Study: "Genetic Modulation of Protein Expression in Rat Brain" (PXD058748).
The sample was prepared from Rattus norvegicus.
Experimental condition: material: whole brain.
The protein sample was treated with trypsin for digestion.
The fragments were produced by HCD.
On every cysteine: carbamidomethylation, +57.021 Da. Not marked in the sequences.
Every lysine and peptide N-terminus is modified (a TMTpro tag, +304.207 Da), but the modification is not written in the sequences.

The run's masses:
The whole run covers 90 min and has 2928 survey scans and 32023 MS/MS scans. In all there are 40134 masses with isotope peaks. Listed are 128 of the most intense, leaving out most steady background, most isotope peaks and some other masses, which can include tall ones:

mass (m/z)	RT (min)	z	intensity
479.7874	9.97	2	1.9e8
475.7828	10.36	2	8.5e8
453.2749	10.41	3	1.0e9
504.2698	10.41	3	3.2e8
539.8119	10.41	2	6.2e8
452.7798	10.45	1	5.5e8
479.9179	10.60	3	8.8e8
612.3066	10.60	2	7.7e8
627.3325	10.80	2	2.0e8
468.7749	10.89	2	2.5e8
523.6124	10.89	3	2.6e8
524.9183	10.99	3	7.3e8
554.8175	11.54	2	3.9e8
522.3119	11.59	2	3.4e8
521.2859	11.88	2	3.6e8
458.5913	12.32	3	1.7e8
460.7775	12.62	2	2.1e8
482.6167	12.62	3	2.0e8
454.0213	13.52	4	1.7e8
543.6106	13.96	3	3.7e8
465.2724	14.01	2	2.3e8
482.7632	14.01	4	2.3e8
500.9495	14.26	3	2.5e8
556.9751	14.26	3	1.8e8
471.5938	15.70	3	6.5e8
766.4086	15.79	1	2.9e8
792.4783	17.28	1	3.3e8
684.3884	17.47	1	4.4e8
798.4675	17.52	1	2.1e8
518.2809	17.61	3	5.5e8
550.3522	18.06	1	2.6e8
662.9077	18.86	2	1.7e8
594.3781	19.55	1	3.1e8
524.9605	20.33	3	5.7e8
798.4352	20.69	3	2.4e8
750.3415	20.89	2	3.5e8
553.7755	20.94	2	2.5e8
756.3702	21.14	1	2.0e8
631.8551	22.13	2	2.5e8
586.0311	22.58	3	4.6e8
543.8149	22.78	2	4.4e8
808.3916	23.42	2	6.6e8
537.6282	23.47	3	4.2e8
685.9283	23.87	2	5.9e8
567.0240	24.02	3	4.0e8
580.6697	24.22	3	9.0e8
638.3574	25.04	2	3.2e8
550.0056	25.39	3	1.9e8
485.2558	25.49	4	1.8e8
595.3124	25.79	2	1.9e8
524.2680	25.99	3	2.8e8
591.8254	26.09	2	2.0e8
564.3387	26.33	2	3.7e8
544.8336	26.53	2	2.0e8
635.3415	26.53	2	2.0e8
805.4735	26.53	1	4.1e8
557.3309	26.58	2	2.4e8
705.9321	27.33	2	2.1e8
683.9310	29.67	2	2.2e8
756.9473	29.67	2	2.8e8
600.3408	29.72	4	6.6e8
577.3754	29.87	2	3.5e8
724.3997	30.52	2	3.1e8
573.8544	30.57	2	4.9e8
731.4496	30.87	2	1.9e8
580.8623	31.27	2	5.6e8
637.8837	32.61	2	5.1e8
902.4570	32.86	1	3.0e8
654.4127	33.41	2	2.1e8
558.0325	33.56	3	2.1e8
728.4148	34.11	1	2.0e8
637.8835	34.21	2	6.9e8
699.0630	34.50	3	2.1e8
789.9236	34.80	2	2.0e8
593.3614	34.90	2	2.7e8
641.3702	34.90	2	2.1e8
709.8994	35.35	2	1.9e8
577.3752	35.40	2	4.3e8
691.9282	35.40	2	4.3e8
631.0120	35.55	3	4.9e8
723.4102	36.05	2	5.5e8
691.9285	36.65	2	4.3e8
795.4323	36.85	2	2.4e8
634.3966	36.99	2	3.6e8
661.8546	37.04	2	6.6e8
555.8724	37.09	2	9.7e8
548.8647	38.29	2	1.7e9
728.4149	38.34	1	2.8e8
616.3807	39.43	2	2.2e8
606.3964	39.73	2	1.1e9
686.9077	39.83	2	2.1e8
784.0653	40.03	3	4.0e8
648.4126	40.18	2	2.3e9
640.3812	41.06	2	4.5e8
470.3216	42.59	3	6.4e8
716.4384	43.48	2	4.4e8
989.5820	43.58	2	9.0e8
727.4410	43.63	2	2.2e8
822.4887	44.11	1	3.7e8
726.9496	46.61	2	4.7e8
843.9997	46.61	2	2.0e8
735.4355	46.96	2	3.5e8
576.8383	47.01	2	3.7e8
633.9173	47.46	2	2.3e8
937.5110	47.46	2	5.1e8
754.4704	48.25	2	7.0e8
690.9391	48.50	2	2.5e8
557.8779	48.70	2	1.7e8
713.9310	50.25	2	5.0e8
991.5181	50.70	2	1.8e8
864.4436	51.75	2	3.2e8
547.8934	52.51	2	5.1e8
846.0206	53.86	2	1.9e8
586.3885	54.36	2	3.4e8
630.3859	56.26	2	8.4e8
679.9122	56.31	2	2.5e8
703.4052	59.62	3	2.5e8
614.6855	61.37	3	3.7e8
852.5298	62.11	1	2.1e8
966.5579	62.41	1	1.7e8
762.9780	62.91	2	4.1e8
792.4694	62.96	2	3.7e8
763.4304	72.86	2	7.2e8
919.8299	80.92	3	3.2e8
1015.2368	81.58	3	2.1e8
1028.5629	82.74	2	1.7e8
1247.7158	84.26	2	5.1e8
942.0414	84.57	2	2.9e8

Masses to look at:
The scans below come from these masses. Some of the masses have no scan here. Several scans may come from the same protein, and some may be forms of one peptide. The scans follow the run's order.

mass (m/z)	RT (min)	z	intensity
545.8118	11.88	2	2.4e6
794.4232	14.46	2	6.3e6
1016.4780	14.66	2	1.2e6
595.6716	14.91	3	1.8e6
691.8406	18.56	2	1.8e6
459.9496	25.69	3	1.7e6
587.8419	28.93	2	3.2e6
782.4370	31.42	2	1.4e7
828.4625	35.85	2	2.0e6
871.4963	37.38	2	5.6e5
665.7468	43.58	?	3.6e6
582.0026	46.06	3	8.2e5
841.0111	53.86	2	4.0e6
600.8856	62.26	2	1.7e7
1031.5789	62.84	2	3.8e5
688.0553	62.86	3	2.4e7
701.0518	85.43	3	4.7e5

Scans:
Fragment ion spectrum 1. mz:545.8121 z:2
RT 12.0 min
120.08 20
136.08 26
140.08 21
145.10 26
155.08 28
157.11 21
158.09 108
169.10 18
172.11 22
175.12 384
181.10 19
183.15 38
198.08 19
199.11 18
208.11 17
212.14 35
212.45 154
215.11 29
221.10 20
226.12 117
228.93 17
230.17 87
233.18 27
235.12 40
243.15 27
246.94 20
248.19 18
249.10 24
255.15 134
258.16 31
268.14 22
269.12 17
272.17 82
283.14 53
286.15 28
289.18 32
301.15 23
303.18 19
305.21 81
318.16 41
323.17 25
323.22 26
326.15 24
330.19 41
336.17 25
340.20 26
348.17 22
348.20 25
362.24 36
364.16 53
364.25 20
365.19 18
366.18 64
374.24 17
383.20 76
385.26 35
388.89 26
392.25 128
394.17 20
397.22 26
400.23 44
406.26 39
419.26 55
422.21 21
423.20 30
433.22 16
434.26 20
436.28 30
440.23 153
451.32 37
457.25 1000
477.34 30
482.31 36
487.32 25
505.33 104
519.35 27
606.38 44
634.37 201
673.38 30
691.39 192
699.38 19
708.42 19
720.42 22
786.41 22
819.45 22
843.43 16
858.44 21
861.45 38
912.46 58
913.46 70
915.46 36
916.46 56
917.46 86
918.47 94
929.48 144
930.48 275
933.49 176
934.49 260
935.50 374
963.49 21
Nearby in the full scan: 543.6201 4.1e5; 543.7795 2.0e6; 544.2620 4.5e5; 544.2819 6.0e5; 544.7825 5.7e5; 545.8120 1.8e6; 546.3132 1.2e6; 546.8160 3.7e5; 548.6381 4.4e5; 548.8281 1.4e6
Candidates, best first: {"SLEGPQR": 0.99}
Protein: Teneurin transmembrane protein 4 (Tenm4, A0ABK0LJN5)
Explained peaks:
157.11  y1-H2O
158.09  y1-NH3
175.12  y1
283.14  int. GPQ
286.15  y2-NH3
303.18  y2
305.21  whole tag
364.25  a1
383.20  y3-NH3
392.25  b1
400.23  y3
440.23  y4-NH3
457.25  y4
477.34  a2
487.32  b2-H2O
505.33  b2
606.38  a3
634.37  b3
673.38  b4-H2O
691.39  b4
699.38  y6

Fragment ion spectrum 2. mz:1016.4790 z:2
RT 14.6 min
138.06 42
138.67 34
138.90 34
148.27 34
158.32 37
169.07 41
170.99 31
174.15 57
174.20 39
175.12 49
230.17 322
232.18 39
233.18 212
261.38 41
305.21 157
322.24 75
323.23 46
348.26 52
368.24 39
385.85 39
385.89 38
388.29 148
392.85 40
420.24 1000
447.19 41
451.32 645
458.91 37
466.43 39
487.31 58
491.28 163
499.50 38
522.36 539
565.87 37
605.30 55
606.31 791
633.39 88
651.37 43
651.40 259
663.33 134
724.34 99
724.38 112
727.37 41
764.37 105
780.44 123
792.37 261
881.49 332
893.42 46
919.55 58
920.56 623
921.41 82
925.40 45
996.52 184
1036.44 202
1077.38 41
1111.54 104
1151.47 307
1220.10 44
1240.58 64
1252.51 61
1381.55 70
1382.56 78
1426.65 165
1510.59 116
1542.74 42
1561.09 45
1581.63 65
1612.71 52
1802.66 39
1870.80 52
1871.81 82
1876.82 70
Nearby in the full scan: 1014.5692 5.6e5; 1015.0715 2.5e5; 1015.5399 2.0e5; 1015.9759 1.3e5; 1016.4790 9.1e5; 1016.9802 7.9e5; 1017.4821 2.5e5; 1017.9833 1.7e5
Candidates, best first: {"DADGEEDDTEEAK": 0.99}
Protein: RNA helicase aquarius (Aqr, A6HP79)
Explained peaks:
305.21  whole tag
420.24  b1
451.32  y1
491.28  b2
522.36  y2
606.31  b3
633.39  y3-H2O
651.40  y3
663.33  b4
764.37  a5
780.44  y4
792.37  b5
881.49  y5
893.42  a6
921.41  b6
996.52  y6
1036.44  b7
1111.54  y7
1151.47  b8
1240.58  y8
1252.51  b9
1381.55  b10
1382.56  b10 isotope
1426.65  y10
1510.59  b11
1581.63  b12
1612.71  y12

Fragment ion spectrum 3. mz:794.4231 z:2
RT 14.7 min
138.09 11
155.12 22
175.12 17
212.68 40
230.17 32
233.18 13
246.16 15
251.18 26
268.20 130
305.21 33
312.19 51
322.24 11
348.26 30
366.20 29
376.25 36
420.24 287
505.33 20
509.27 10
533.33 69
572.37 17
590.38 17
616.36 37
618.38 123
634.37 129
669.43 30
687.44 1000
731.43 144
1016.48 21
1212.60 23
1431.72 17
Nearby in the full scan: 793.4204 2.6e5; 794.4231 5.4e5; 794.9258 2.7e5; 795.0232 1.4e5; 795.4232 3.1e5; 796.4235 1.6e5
Candidates, best first: {"APVPGAQNSSEAR": 0.90}
Protein: Stomatin-like protein 2, mitochondrial (Stoml2, Q4FZT0)
Explained peaks:
175.12  y1
246.16  y2
305.21  whole tag
348.26  a1
376.25  b1
572.37  b3
669.43  b4
1016.48  y10
1212.60  y12

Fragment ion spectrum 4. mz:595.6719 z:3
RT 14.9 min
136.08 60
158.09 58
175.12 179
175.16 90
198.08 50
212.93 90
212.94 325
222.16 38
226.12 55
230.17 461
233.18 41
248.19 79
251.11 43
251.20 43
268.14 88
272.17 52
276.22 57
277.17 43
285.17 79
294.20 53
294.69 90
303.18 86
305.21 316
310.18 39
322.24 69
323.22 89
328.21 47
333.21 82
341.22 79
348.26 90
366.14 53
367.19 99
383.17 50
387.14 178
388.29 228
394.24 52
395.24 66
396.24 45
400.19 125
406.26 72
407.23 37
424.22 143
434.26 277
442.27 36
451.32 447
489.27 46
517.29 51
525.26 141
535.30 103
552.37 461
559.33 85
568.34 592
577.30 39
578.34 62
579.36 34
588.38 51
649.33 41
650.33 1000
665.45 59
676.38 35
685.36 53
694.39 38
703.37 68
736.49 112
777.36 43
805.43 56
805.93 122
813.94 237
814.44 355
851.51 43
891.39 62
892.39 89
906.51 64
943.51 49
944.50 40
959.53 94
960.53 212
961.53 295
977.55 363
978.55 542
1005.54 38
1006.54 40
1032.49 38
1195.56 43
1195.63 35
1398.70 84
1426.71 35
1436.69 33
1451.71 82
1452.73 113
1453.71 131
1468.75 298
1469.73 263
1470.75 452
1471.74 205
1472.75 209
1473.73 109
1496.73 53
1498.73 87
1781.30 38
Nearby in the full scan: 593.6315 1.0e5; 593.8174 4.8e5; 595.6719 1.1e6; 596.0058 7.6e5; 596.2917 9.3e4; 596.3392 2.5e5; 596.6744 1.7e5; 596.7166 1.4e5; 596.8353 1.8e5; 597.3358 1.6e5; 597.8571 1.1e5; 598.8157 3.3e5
Candidates, best first: {"ETDQRDAITK": 0.98}
Protein: Formin-binding protein 1 (Fnbp1, Q8R511)
Explained peaks:
305.21  whole tag
400.19  int. DQR
406.26  a1
434.26  b1
451.32  y1
517.29  b2-H2O
525.26  b6++
535.30  b2
552.37  y2
559.33  y7-H2O++
568.34  y7++
650.33  b3
665.45  y3
676.38  y9++
736.49  y4
851.51  y5
1032.49  b6-NH3

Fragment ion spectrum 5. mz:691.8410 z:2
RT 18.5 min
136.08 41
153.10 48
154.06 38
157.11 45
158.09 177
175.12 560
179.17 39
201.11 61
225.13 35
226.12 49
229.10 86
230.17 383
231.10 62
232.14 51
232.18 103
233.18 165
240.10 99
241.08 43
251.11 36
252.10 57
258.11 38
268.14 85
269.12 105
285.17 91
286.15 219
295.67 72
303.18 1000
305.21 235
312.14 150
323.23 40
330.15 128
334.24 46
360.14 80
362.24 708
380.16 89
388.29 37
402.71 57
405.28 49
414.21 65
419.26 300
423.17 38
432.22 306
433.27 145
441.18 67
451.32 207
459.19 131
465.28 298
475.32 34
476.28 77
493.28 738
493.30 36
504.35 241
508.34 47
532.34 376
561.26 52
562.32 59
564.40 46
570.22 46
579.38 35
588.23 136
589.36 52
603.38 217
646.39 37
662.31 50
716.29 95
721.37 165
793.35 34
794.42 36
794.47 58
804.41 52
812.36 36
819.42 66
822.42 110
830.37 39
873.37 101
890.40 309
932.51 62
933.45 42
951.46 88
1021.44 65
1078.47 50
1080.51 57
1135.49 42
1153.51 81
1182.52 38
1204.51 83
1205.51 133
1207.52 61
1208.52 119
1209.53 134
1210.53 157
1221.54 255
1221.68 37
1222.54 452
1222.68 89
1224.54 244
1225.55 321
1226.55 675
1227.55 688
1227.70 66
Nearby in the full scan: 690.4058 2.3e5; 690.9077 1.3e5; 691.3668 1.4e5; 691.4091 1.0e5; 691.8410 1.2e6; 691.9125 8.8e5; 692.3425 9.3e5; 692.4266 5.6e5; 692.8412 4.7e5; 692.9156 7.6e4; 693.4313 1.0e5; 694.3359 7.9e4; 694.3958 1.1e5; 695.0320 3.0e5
Candidates, best first: {"GMPMTEEQR": 0.99}
Protein: Neurobeachin (Nbea, A0A8I6AP41)
Explained peaks:
157.11  y1-H2O
158.09  y1-NH3
175.12  y1
285.17  y2-H2O
286.15  y2-NH3
303.18  y2
305.21  whole tag
312.14  int. PMT-H2O
330.15  int. PMT
334.24  a1
360.14  int. MPM
362.24  b1
414.21  y3-H2O
432.22  y3
459.19  int. PMTE
465.28  a2
493.28  b2
561.26  y4
588.23  int. PMTEE
662.31  y5
716.29  int. PMTEEQ
721.37  b4
793.35  y6
794.42  a5
804.41  b5-H2O
822.42  b5
873.37  y7-NH3
890.40  y7
933.45  b6-H2O
951.46  b6
1021.44  y8
1080.51  b7

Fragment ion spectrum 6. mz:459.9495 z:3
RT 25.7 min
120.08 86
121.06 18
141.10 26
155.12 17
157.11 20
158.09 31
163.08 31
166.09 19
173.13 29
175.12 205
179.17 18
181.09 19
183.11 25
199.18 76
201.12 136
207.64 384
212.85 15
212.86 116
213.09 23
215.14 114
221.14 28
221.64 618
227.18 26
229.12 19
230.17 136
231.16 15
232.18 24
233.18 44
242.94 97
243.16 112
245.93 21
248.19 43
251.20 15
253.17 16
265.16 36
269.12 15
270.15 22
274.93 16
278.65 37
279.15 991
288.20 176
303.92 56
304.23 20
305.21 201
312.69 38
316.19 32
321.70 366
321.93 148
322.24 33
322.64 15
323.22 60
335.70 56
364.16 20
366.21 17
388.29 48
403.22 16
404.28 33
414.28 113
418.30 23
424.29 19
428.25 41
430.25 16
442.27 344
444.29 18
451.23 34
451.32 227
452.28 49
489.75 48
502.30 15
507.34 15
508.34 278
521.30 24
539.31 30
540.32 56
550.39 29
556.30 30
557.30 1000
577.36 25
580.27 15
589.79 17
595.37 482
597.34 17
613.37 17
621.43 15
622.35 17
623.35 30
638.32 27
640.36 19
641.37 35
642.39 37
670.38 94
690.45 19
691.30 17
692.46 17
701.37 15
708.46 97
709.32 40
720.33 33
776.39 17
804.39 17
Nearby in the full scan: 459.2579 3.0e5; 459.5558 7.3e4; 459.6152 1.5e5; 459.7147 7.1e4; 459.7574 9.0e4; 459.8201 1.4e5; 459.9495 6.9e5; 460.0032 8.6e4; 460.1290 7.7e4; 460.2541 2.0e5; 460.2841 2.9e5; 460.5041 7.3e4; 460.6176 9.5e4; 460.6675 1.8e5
Candidates, best first: {"HDILSGK": 0.70}
Protein: Band 4.1-like protein 4B (Epb41l4b, B2RYE5), if the peptide is right
Explained peaks:
173.13  int. LS-CO
183.11  int. LS-H2O
199.18  int. IL-CO
201.12  int. LS
221.64  b1++
227.18  int. IL
229.12  int. DI
270.15  b2-H2O++
279.15  b2++
305.21  whole tag
335.70  b3++
414.28  a1
442.27  b1
451.32  y1
508.34  y2
557.30  b2
577.36  y3-H2O
595.37  y3
642.39  a3
670.38  b3
690.45  y4-H2O
708.46  y4

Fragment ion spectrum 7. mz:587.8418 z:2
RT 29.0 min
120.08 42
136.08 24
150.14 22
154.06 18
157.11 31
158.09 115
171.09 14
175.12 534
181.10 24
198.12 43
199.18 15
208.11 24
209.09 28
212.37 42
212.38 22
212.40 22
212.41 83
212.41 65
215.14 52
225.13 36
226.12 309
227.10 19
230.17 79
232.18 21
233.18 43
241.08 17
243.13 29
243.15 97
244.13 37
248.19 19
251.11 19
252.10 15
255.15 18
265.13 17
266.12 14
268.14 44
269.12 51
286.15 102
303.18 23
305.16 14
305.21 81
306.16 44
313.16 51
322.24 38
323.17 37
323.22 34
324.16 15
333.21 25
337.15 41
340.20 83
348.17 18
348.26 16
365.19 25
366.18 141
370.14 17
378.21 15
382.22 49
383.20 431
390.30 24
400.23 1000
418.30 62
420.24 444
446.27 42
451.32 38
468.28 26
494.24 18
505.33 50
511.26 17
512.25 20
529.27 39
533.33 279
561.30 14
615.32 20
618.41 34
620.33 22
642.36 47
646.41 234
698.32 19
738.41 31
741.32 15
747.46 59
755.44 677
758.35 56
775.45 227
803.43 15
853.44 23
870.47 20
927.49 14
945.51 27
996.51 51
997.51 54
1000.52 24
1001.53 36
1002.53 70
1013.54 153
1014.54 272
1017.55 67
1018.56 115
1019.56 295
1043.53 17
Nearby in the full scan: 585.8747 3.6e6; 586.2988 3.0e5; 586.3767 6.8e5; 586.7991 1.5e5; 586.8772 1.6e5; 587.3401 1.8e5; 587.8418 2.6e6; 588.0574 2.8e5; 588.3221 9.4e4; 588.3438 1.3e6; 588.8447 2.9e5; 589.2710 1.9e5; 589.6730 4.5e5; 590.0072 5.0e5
Candidates, best first: {"DILEPQR": 0.90}
Protein: Neurobeachin (Nbea, A0A8I6AP41)
Explained peaks:
157.11  y1-H2O
158.09  y1-NH3
175.12  y1
198.12  int. PQ-CO
209.09  int. EP-H2O
215.14  int. LE-CO
226.12  int. PQ
227.10  int. EP
243.13  int. LE
286.15  y2-NH3
303.18  y2
305.21  whole tag
382.22  y3-H2O
383.20  y3-NH3
400.23  y3
420.24  b1
505.33  a2
511.26  y4-H2O
512.25  y4-NH3
529.27  y4
533.33  b2
618.41  a3
642.36  y5
646.41  b3
738.41  y6-NH3
747.46  a4
755.44  y6
775.45  b4

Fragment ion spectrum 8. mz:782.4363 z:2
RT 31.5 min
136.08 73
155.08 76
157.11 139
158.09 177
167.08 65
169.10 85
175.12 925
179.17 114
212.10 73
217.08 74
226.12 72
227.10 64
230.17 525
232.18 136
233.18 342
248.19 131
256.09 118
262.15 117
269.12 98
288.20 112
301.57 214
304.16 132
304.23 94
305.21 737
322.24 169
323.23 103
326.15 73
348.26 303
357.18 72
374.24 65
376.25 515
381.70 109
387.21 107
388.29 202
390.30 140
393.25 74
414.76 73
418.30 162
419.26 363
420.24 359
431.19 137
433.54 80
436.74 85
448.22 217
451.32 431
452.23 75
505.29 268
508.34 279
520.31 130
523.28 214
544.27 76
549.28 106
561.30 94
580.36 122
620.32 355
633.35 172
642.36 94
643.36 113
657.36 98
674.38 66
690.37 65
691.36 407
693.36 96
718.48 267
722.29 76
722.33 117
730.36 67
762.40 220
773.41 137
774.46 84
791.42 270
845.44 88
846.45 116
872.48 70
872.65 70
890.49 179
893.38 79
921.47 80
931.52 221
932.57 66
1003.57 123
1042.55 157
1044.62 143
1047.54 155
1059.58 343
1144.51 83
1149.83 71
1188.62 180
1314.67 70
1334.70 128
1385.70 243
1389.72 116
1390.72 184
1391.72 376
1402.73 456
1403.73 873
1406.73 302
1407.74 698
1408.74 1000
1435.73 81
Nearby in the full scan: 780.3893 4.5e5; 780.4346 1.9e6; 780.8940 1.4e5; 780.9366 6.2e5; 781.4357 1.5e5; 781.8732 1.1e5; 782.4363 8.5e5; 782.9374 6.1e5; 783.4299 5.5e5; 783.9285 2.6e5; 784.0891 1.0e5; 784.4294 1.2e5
Candidates, best first: {"AEQGTVLIGSER": 0.99}
Protein: Elongator complex protein 1 (Elp1, Q8VHU4)
Explained peaks:
157.11  y1-H2O
158.09  y1-NH3
175.12  y1
304.16  y2
305.21  whole tag
348.26  a1
376.25  b1
431.19  y4-NH3
448.22  y4
505.29  b2
544.27  y5-NH3
561.30  y5
633.35  b3
657.36  y6-NH3
674.38  y6
690.37  b4
773.41  b5-H2O
791.42  b5
872.48  b6-H2O
890.49  b6
931.52  y9
1003.57  b7
1042.55  y10-NH3
1059.58  y10
1188.62  y11

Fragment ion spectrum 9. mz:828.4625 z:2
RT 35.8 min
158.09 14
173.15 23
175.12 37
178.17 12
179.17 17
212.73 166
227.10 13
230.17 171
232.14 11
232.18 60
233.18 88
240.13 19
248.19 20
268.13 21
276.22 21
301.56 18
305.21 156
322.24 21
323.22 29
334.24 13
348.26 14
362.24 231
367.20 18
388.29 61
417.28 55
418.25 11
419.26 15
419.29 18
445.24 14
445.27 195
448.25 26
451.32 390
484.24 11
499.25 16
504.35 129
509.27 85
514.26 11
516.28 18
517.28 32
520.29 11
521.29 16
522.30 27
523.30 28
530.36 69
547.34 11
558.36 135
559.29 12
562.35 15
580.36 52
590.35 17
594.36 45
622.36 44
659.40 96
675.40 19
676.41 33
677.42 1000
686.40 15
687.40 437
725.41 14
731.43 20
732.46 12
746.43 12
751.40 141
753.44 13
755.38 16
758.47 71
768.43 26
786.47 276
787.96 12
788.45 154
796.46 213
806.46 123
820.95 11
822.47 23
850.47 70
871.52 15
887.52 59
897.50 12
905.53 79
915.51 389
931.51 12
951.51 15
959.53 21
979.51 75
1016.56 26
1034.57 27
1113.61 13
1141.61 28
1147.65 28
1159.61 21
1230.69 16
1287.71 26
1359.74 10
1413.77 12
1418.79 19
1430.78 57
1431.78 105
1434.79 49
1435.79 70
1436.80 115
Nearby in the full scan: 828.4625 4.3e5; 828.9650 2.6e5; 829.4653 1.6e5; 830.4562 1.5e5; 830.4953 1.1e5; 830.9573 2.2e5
Candidates, best first: {"GM[+15.9949]IEVEPEK": 0.99}
Protein: Serine/threonine-protein kinase BRSK1 (Brsk1, B2DD29)
Explained peaks:
227.10  int. EP
305.21  whole tag
334.24  a1
362.24  b1
445.27  b2-CH4SO
451.32  y1
509.27  b2
558.36  b3-CH4SO
562.35  y2-H2O
580.36  y2
594.36  a3
622.36  b3
659.40  y3-H2O
677.42  y3
687.40  b4-CH4SO
751.40  b4
786.47  b5-CH4SO
788.45  y4-H2O
796.46  precursor-CH4SO++
806.46  y4
822.47  a5
850.47  b5
887.52  y5-H2O
905.53  y5
915.51  b6-CH4SO
951.51  a6
979.51  b6
1016.56  y6-H2O
1034.57  y6
1141.61  b8-CH4SO
1147.65  y7
1230.69  y8-CH4SO

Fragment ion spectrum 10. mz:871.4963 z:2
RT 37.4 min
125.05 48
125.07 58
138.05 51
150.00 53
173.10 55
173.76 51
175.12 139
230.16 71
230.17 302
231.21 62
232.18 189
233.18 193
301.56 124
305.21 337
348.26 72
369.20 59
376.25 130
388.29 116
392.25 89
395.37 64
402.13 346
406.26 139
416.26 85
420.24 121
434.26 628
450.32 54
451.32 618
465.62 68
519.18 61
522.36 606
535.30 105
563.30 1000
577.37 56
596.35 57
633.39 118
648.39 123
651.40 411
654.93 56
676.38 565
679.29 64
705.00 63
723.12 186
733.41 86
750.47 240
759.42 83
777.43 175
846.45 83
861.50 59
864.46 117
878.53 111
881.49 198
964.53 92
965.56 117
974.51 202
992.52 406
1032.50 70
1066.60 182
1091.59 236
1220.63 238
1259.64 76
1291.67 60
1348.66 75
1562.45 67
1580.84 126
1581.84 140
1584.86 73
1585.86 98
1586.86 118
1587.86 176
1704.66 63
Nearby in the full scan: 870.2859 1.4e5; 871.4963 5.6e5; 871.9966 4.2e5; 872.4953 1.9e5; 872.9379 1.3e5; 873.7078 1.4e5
Candidates, best first: {"EEITSQVEAK": 0.99}
Protein: Cell growth regulator with EF hand domain protein 1 (Cgref1, P97586)
Explained peaks:
305.21  whole tag
406.26  a1
434.26  b1
451.32  y1
522.36  y2
535.30  a2
563.30  b2
633.39  y3-H2O
648.39  a3
651.40  y3
676.38  b3
750.47  y4
759.42  b4-H2O
777.43  b4
846.45  b5-H2O
861.50  y5-NH3
864.46  b5
878.53  y5
964.53  a6
965.56  y6
974.51  b6-H2O
992.52  b6
1066.60  y7
1091.59  b7
1220.63  b8
1291.67  b9

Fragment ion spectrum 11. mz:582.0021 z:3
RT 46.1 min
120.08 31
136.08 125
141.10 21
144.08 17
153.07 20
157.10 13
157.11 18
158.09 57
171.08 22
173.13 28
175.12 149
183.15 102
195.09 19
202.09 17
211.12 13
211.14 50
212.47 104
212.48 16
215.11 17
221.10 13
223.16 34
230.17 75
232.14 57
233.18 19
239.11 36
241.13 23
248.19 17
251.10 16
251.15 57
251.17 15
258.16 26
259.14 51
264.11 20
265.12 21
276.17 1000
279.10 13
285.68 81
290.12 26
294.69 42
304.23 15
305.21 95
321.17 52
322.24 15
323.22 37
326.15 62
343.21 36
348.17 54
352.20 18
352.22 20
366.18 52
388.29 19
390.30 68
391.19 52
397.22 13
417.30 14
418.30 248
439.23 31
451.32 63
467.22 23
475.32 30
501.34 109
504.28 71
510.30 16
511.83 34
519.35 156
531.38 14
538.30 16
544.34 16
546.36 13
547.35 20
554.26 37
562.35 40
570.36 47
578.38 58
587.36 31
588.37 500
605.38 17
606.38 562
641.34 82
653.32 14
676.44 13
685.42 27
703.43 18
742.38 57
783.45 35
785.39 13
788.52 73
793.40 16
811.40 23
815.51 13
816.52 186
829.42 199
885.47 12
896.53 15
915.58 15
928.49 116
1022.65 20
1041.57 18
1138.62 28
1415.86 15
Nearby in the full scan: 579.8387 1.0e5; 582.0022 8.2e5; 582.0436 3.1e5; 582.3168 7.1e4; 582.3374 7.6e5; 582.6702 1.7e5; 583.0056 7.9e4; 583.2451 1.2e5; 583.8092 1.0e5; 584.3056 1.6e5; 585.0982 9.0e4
Candidates, best first: {"LTSPIVSTHLDTR": 0.99}
Protein: Ankyrin repeat domain 13 family, member D (Predicted) (Ankrd13d, A6HYX0)
Explained peaks:
157.11  y1-H2O
158.09  y1-NH3
175.12  y1
183.15  int. PI-CO
211.12  int. TH-CO
211.14  int. PI
221.10  int. TH-H2O
223.16  int. HL-CO
239.11  int. TH
251.15  int. HL
258.16  y2-H2O
259.14  y2-NH3
276.17  y2
305.21  whole tag
321.17  y5++
326.15  int. STH
352.20  int. THL
366.18  int. HLD
390.30  a1
391.19  y3
418.30  b1
439.23  int. STHL
467.22  int. THLD
501.34  b2-H2O
504.28  y4
519.35  b2
578.38  a3
588.37  b3-H2O
606.38  b3
641.34  y5
685.42  b4-H2O
703.43  b4
742.38  y6
788.52  a5
811.40  y7-H2O
816.52  b5
829.42  y7
915.58  b6
928.49  y8
1041.57  y9
1138.62  y10

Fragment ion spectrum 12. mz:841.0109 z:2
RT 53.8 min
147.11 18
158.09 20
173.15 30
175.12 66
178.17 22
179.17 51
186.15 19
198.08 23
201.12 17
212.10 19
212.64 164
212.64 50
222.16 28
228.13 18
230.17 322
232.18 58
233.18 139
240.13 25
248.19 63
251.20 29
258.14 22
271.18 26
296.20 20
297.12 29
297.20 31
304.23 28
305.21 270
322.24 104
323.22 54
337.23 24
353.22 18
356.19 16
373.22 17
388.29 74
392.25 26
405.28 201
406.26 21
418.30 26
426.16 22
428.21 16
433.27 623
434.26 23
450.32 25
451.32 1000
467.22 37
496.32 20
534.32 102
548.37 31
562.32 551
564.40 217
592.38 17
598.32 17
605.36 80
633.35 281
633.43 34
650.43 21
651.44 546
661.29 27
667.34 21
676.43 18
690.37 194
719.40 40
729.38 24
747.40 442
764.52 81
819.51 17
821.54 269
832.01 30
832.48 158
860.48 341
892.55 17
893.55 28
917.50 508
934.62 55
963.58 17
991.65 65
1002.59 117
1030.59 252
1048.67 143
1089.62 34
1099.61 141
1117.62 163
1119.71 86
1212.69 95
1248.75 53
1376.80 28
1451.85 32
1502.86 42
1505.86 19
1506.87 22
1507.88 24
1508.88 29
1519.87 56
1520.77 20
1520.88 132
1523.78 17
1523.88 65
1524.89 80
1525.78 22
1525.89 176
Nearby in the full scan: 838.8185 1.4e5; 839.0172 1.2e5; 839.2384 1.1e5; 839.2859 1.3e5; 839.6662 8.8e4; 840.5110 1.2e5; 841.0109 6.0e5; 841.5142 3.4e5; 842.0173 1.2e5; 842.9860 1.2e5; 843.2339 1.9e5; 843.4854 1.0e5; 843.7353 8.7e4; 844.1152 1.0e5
Candidates, best first: {"QEAGGLGISIK": 0.99}
Protein: Beta-2-syntrophin (Sntb2, D3ZMX6)
Explained peaks:
201.12  int. IS
228.13  int. GGL
240.13  int. GIS-H2O
258.14  int. GIS
305.21  whole tag
405.28  a1
433.27  b1
451.32  y1
534.32  a2
562.32  b2
564.40  y2
605.36  a3
633.35  b3
633.43  y3-H2O
651.44  y3
690.37  b4
719.40  a5
729.38  b5-H2O
747.40  b5
764.52  y4
821.54  y5
832.01  precursor-H2O++
832.48  a6
860.48  b6
917.50  b7
934.62  y6
991.65  y7
1002.59  a8
1030.59  b8
1048.67  y8
1089.62  a9
1099.61  b9-H2O
1117.62  b9
1119.71  y9
1212.69  b10-H2O
1248.75  y10

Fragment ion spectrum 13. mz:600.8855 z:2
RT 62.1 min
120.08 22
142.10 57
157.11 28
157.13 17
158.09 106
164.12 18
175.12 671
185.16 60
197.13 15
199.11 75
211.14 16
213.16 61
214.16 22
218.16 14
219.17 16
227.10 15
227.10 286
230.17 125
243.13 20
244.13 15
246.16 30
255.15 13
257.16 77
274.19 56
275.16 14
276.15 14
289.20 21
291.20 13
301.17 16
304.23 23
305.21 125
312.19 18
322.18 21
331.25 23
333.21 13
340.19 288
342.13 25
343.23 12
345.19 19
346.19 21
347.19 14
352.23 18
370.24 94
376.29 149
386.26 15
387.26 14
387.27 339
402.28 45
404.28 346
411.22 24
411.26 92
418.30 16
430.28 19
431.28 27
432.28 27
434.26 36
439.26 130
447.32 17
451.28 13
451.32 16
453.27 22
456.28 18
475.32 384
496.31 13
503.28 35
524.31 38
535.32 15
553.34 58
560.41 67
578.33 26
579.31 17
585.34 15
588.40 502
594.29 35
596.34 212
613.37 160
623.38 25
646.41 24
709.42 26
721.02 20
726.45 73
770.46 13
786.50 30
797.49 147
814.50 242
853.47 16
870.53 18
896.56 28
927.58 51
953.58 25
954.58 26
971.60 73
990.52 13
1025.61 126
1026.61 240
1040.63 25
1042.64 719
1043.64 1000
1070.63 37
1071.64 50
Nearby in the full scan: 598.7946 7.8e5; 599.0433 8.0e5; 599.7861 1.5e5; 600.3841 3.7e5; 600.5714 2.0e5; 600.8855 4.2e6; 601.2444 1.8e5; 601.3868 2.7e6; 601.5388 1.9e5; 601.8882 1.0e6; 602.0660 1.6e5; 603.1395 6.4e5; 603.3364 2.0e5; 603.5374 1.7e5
Candidates, best first: {"VALPELVR": 0.95}
Protein: Ubiquitin carboxyl-terminal hydrolase (Usp5, A6ILL7)
Explained peaks:
157.11  y1-H2O
158.09  y1-NH3
175.12  y1
185.16  int. LV-CO
199.11  int. PE-CO
211.14  int. LP
213.16  int. LV
227.10  int. PE
243.13  int. EL
257.16  y2-NH3
274.19  y2
305.21  whole tag
322.18  int. LPE-H2O
340.19  int. LPE
370.24  y3-NH3
376.29  a1
387.27  y3
404.28  b1
411.22  int. ALPE
439.26  int. PELV
447.32  a2
453.27  int. LPEL
475.32  b2
560.41  a3
588.40  b3
596.34  y5-NH3
613.37  y5
709.42  y6-NH3
726.45  y6
786.50  a5
797.49  y7
814.50  b5
927.58  b6

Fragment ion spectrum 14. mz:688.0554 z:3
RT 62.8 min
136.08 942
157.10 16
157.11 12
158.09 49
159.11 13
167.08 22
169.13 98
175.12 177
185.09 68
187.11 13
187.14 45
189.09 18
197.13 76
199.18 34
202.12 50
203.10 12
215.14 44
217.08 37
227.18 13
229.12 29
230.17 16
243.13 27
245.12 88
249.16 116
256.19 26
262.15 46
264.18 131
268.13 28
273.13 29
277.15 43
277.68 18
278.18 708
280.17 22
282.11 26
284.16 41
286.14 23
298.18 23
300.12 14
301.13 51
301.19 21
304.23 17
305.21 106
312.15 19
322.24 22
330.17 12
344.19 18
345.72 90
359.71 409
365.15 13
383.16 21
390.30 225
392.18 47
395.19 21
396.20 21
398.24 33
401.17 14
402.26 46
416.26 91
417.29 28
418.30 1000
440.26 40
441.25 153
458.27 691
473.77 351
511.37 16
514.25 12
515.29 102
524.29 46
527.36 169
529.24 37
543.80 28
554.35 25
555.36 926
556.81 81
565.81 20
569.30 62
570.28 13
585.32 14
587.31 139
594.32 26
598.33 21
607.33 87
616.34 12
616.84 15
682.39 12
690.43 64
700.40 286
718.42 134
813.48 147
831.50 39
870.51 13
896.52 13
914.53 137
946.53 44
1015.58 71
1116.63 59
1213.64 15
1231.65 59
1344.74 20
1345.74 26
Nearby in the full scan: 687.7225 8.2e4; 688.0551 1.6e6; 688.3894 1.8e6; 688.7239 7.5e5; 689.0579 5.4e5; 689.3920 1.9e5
Candidates, best first: {"IHYLDTTTLIEPVSR": 0.99}
Protein: Adapter molecule crk (Crk, Q63768)
Explained peaks:
136.08  immonium Y
157.11  y1-H2O
158.09  y1-NH3
159.11  int. VS-CO
169.13  int. PV-CO
175.12  y1
185.09  int. TT-H2O
187.11  int. VS
187.14  int. TL-CO
189.09  int. DT-CO
197.13  int. PV
199.18  int. LI-CO
203.10  int. TT
215.14  int. TL
217.08  int. DT
227.18  int. LI
229.12  int. LD
243.13  int. IE
245.12  y2-NH3
249.16  int. YL-CO
262.15  y2
273.13  int. HY-CO
277.15  int. YL
278.18  b2++
284.16  int. PVS
301.13  int. HY
305.21  whole tag
312.15  int. LDT-H2O
330.17  int. LDT
344.19  y3-NH3
359.71  b3++
390.30  a1
392.18  int. YLD
398.24  y7-H2O++
416.26  b4++
418.30  b1
440.26  y4-H2O
441.25  y4-NH3
458.27  y4
473.77  b5++
515.29  b6-H2O++
524.29  b6++
527.36  a2
529.24  int. HYLD
555.36  b2
565.81  b7-H2O++
569.30  y5-H2O
570.28  y5-NH3
587.31  y5
607.33  y11-H2O++
616.34  y11++
616.84  y11++ isotope
690.43  a3
700.40  y6
718.42  b3
813.48  y7
831.50  b4
896.52  y8-H2O
914.53  y8
946.53  b5
1015.58  y9
1116.63  y10
1213.64  y11-H2O
1231.65  y11
1344.74  y12
1345.74  y12 isotope

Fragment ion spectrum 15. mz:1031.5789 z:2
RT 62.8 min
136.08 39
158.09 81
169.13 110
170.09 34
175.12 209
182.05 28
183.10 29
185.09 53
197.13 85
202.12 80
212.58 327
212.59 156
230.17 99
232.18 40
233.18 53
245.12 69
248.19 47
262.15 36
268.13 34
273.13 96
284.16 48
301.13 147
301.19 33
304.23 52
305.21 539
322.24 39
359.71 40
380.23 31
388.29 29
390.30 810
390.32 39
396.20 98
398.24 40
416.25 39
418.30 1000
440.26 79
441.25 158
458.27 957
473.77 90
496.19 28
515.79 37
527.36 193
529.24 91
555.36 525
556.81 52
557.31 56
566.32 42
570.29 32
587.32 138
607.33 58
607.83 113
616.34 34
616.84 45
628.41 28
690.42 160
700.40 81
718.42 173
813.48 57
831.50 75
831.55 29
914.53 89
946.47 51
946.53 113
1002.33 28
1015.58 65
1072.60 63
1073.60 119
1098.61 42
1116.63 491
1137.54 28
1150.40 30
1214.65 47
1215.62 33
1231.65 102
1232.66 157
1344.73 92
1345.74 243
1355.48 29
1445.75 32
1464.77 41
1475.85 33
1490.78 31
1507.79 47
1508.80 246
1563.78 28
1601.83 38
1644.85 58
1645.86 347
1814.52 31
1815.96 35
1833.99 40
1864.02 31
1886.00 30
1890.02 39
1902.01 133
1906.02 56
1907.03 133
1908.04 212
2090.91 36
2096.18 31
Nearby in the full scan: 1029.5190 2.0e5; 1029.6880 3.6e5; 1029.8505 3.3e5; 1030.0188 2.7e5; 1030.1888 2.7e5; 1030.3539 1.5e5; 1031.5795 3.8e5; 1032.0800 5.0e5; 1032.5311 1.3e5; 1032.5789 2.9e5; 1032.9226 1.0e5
Same neutral mass as scan 14, in a different charge state and at about the same time. Shared peaks include that scan's y6, y7, y8, y9, y10, y11, y11++ and y12.
Candidates, best first: {"IHYLDTTTLIEPVSR": 0.99}
Protein: Adapter molecule crk (Crk, Q63768)
Explained peaks:
136.08  immonium Y
158.09  y1-NH3
169.13  int. PV-CO
175.12  y1
197.13  int. PV
245.12  y2-NH3
262.15  y2
273.13  int. HY-CO
284.16  int. PVS
301.13  int. HY
305.21  whole tag
390.30  a1
398.24  y7-H2O++
418.30  b1
440.26  y4-H2O
441.25  y4-NH3
458.27  y4
527.36  a2
529.24  int. HYLD
555.36  b2
570.29  y5-NH3
587.32  y5
616.34  y11++
616.84  y11++ isotope
690.42  a3
700.40  y6
718.42  b3
813.48  y7
831.50  b4
914.53  y8
946.53  b5
1015.58  y9
1098.61  y10-H2O
1116.63  y10
1231.65  y11
1344.73  y12
1475.85  b10
1490.78  y13-NH3
1507.79  y13
1644.85  y14

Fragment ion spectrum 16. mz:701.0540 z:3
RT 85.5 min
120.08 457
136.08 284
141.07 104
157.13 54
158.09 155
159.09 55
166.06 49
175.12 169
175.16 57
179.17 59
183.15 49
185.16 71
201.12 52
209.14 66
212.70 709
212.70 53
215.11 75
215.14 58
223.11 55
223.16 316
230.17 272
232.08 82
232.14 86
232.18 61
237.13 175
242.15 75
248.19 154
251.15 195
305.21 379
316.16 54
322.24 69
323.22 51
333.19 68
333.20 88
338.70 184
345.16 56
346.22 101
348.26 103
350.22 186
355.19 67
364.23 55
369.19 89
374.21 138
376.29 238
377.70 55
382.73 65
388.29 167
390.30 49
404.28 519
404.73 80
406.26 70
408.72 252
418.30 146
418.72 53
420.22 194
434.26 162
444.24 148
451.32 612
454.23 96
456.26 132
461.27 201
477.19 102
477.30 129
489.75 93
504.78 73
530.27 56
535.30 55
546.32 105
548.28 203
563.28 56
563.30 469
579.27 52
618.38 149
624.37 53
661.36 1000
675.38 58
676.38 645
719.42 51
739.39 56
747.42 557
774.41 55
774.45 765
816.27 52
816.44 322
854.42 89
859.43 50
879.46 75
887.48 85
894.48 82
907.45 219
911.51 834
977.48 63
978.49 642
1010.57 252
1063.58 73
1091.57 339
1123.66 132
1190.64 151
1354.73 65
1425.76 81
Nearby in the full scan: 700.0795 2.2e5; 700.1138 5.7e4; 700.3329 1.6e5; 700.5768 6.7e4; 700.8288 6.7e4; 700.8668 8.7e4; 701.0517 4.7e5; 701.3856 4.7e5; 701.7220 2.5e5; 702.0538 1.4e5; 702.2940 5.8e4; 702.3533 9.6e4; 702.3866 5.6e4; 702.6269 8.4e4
Candidates, best first: {"EELACALVHILQSTGR": 0.99}
Protein: RAS protein activator like 2 (Rasal2, A0A8I6ABU3)
Explained peaks:
158.09  y1-NH3
175.12  y1
209.14  int. VH-CO
215.11  y2-NH3
223.16  int. HI-CO
232.08  int. AC
232.14  y2
237.13  int. VH
242.15  int. LQ
251.15  int. HI
305.21  whole tag
316.16  y3-NH3
333.19  y3
345.16  int. LAC
350.22  int. LVH
364.23  int. HIL
406.26  a1
420.22  y4
434.26  b1
456.26  y8++
530.27  y5-H2O
535.30  a2
548.28  y5
563.30  b2
661.36  y6
676.38  b3
719.42  a4
747.42  b4
774.45  y7
879.46  a5
894.48  y8-NH3
907.45  b5
911.51  y8
978.49  b6
1010.57  y9
1063.58  a7
1091.57  b7
1123.66  y10
1190.64  b8
1354.73  y12
1425.76  y13

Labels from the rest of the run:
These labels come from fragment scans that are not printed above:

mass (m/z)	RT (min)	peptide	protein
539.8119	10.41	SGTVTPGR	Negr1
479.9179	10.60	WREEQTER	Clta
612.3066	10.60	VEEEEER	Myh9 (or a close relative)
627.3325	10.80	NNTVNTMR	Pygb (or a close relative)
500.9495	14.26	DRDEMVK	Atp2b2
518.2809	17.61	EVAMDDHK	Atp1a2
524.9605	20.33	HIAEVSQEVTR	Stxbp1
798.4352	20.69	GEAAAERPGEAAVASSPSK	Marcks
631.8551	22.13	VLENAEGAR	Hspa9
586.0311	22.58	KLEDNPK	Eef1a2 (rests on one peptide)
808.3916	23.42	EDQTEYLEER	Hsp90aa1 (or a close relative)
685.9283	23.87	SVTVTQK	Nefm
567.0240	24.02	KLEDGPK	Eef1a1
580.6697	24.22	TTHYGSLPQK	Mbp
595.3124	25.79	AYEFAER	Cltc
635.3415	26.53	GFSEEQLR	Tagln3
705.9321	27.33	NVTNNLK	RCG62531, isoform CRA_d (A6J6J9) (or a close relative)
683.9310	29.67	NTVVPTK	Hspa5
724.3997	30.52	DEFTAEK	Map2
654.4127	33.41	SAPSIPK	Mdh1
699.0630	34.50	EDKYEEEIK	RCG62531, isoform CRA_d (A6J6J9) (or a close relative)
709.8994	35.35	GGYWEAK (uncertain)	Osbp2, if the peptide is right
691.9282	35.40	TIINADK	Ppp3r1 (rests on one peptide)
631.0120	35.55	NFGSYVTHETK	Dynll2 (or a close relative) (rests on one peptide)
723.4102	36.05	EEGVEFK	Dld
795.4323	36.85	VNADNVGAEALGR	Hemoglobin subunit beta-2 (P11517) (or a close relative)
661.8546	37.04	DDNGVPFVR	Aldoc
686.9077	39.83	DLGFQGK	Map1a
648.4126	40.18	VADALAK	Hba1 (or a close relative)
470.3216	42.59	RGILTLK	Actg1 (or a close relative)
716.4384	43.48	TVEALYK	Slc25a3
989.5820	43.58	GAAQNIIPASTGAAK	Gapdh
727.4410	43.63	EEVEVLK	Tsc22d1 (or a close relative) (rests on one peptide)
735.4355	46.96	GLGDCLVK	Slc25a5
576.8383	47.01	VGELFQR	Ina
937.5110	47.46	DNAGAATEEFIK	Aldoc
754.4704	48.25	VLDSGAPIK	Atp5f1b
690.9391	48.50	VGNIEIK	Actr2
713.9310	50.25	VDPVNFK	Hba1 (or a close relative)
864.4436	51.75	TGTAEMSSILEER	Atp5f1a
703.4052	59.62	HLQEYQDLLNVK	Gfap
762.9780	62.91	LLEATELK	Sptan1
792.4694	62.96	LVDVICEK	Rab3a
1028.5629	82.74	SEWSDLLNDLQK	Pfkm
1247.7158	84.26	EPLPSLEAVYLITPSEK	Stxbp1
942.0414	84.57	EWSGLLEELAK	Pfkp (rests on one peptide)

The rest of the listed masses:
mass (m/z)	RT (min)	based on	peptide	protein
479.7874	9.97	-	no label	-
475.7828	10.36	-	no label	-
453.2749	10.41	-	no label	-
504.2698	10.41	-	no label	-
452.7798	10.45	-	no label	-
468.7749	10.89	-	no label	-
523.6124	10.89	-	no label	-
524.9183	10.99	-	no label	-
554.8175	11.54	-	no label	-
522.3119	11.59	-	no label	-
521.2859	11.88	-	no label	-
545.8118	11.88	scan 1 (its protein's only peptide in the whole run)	SLEGPQR	Tenm4 (rests on one peptide)
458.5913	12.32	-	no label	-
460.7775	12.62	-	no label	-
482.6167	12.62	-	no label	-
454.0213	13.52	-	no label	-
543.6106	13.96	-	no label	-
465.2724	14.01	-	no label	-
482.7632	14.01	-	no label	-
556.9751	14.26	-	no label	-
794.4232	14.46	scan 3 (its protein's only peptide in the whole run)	APVPGAQNSSEAR	Stoml2 (rests on one peptide)
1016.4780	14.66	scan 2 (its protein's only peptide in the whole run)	DADGEEDDTEEAK	Aqr (rests on one peptide)
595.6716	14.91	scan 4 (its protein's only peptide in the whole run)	ETDQRDAITK	Fnbp1 (rests on one peptide)
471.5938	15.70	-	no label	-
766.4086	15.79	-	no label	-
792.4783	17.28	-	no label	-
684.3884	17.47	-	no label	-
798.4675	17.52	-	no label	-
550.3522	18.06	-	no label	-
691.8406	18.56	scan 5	GMPMTEEQR	Nbea
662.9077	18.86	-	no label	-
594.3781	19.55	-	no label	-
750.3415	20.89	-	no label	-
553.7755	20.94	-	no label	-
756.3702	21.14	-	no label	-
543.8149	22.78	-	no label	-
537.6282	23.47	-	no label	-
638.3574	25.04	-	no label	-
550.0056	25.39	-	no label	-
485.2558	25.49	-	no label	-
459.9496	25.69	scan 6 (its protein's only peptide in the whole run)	HDILSGK (uncertain)	Epb41l4b, if the peptide is right (rests on one peptide)
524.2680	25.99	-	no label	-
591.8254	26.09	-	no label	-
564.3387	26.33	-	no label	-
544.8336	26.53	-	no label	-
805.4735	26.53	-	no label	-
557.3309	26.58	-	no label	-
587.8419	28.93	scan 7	DILEPQR	Nbea
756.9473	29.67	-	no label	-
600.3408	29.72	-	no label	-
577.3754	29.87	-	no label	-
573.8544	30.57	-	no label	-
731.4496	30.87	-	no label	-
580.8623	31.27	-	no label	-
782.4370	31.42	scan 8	AEQGTVLIGSER	Elp1
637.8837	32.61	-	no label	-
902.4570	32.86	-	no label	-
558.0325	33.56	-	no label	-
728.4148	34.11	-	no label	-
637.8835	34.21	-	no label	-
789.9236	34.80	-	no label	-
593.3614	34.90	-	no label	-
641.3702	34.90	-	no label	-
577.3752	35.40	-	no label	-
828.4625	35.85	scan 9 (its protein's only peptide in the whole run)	GM[+15.9949]IEVEPEK	Brsk1 (rests on one peptide)
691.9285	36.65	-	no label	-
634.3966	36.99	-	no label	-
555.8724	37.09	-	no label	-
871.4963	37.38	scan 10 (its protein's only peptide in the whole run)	EEITSQVEAK	Cgref1 (rests on one peptide)
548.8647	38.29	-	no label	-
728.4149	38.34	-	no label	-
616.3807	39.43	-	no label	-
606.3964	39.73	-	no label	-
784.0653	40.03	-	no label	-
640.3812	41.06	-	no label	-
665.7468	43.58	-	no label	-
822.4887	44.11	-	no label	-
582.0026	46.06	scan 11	LTSPIVSTHLDTR	Ankrd13d
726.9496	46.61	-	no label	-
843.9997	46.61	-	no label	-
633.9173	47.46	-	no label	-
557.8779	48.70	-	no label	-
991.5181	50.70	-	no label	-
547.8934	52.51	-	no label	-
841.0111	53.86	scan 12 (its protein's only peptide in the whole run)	QEAGGLGISIK	Sntb2 (rests on one peptide)
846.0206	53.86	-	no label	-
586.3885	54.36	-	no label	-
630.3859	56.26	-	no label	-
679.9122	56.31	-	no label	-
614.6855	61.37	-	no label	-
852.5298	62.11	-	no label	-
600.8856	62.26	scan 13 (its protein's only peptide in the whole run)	VALPELVR	Usp5 (rests on one peptide)
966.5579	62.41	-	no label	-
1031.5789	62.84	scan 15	IHYLDTTTLIEPVSR	Crk
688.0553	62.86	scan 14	IHYLDTTTLIEPVSR	Crk
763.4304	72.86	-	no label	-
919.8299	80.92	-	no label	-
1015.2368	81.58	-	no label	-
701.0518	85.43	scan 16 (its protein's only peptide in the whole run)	EELACALVHILQSTGR	Rasal2 (rests on one peptide)

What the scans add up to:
- Scans 5 and 7: 2 peptides of Neurobeachin (Nbea, A0A8I6AP41). These scans cover residues 1301-1309 and 1570-1576 of its 2956 residues.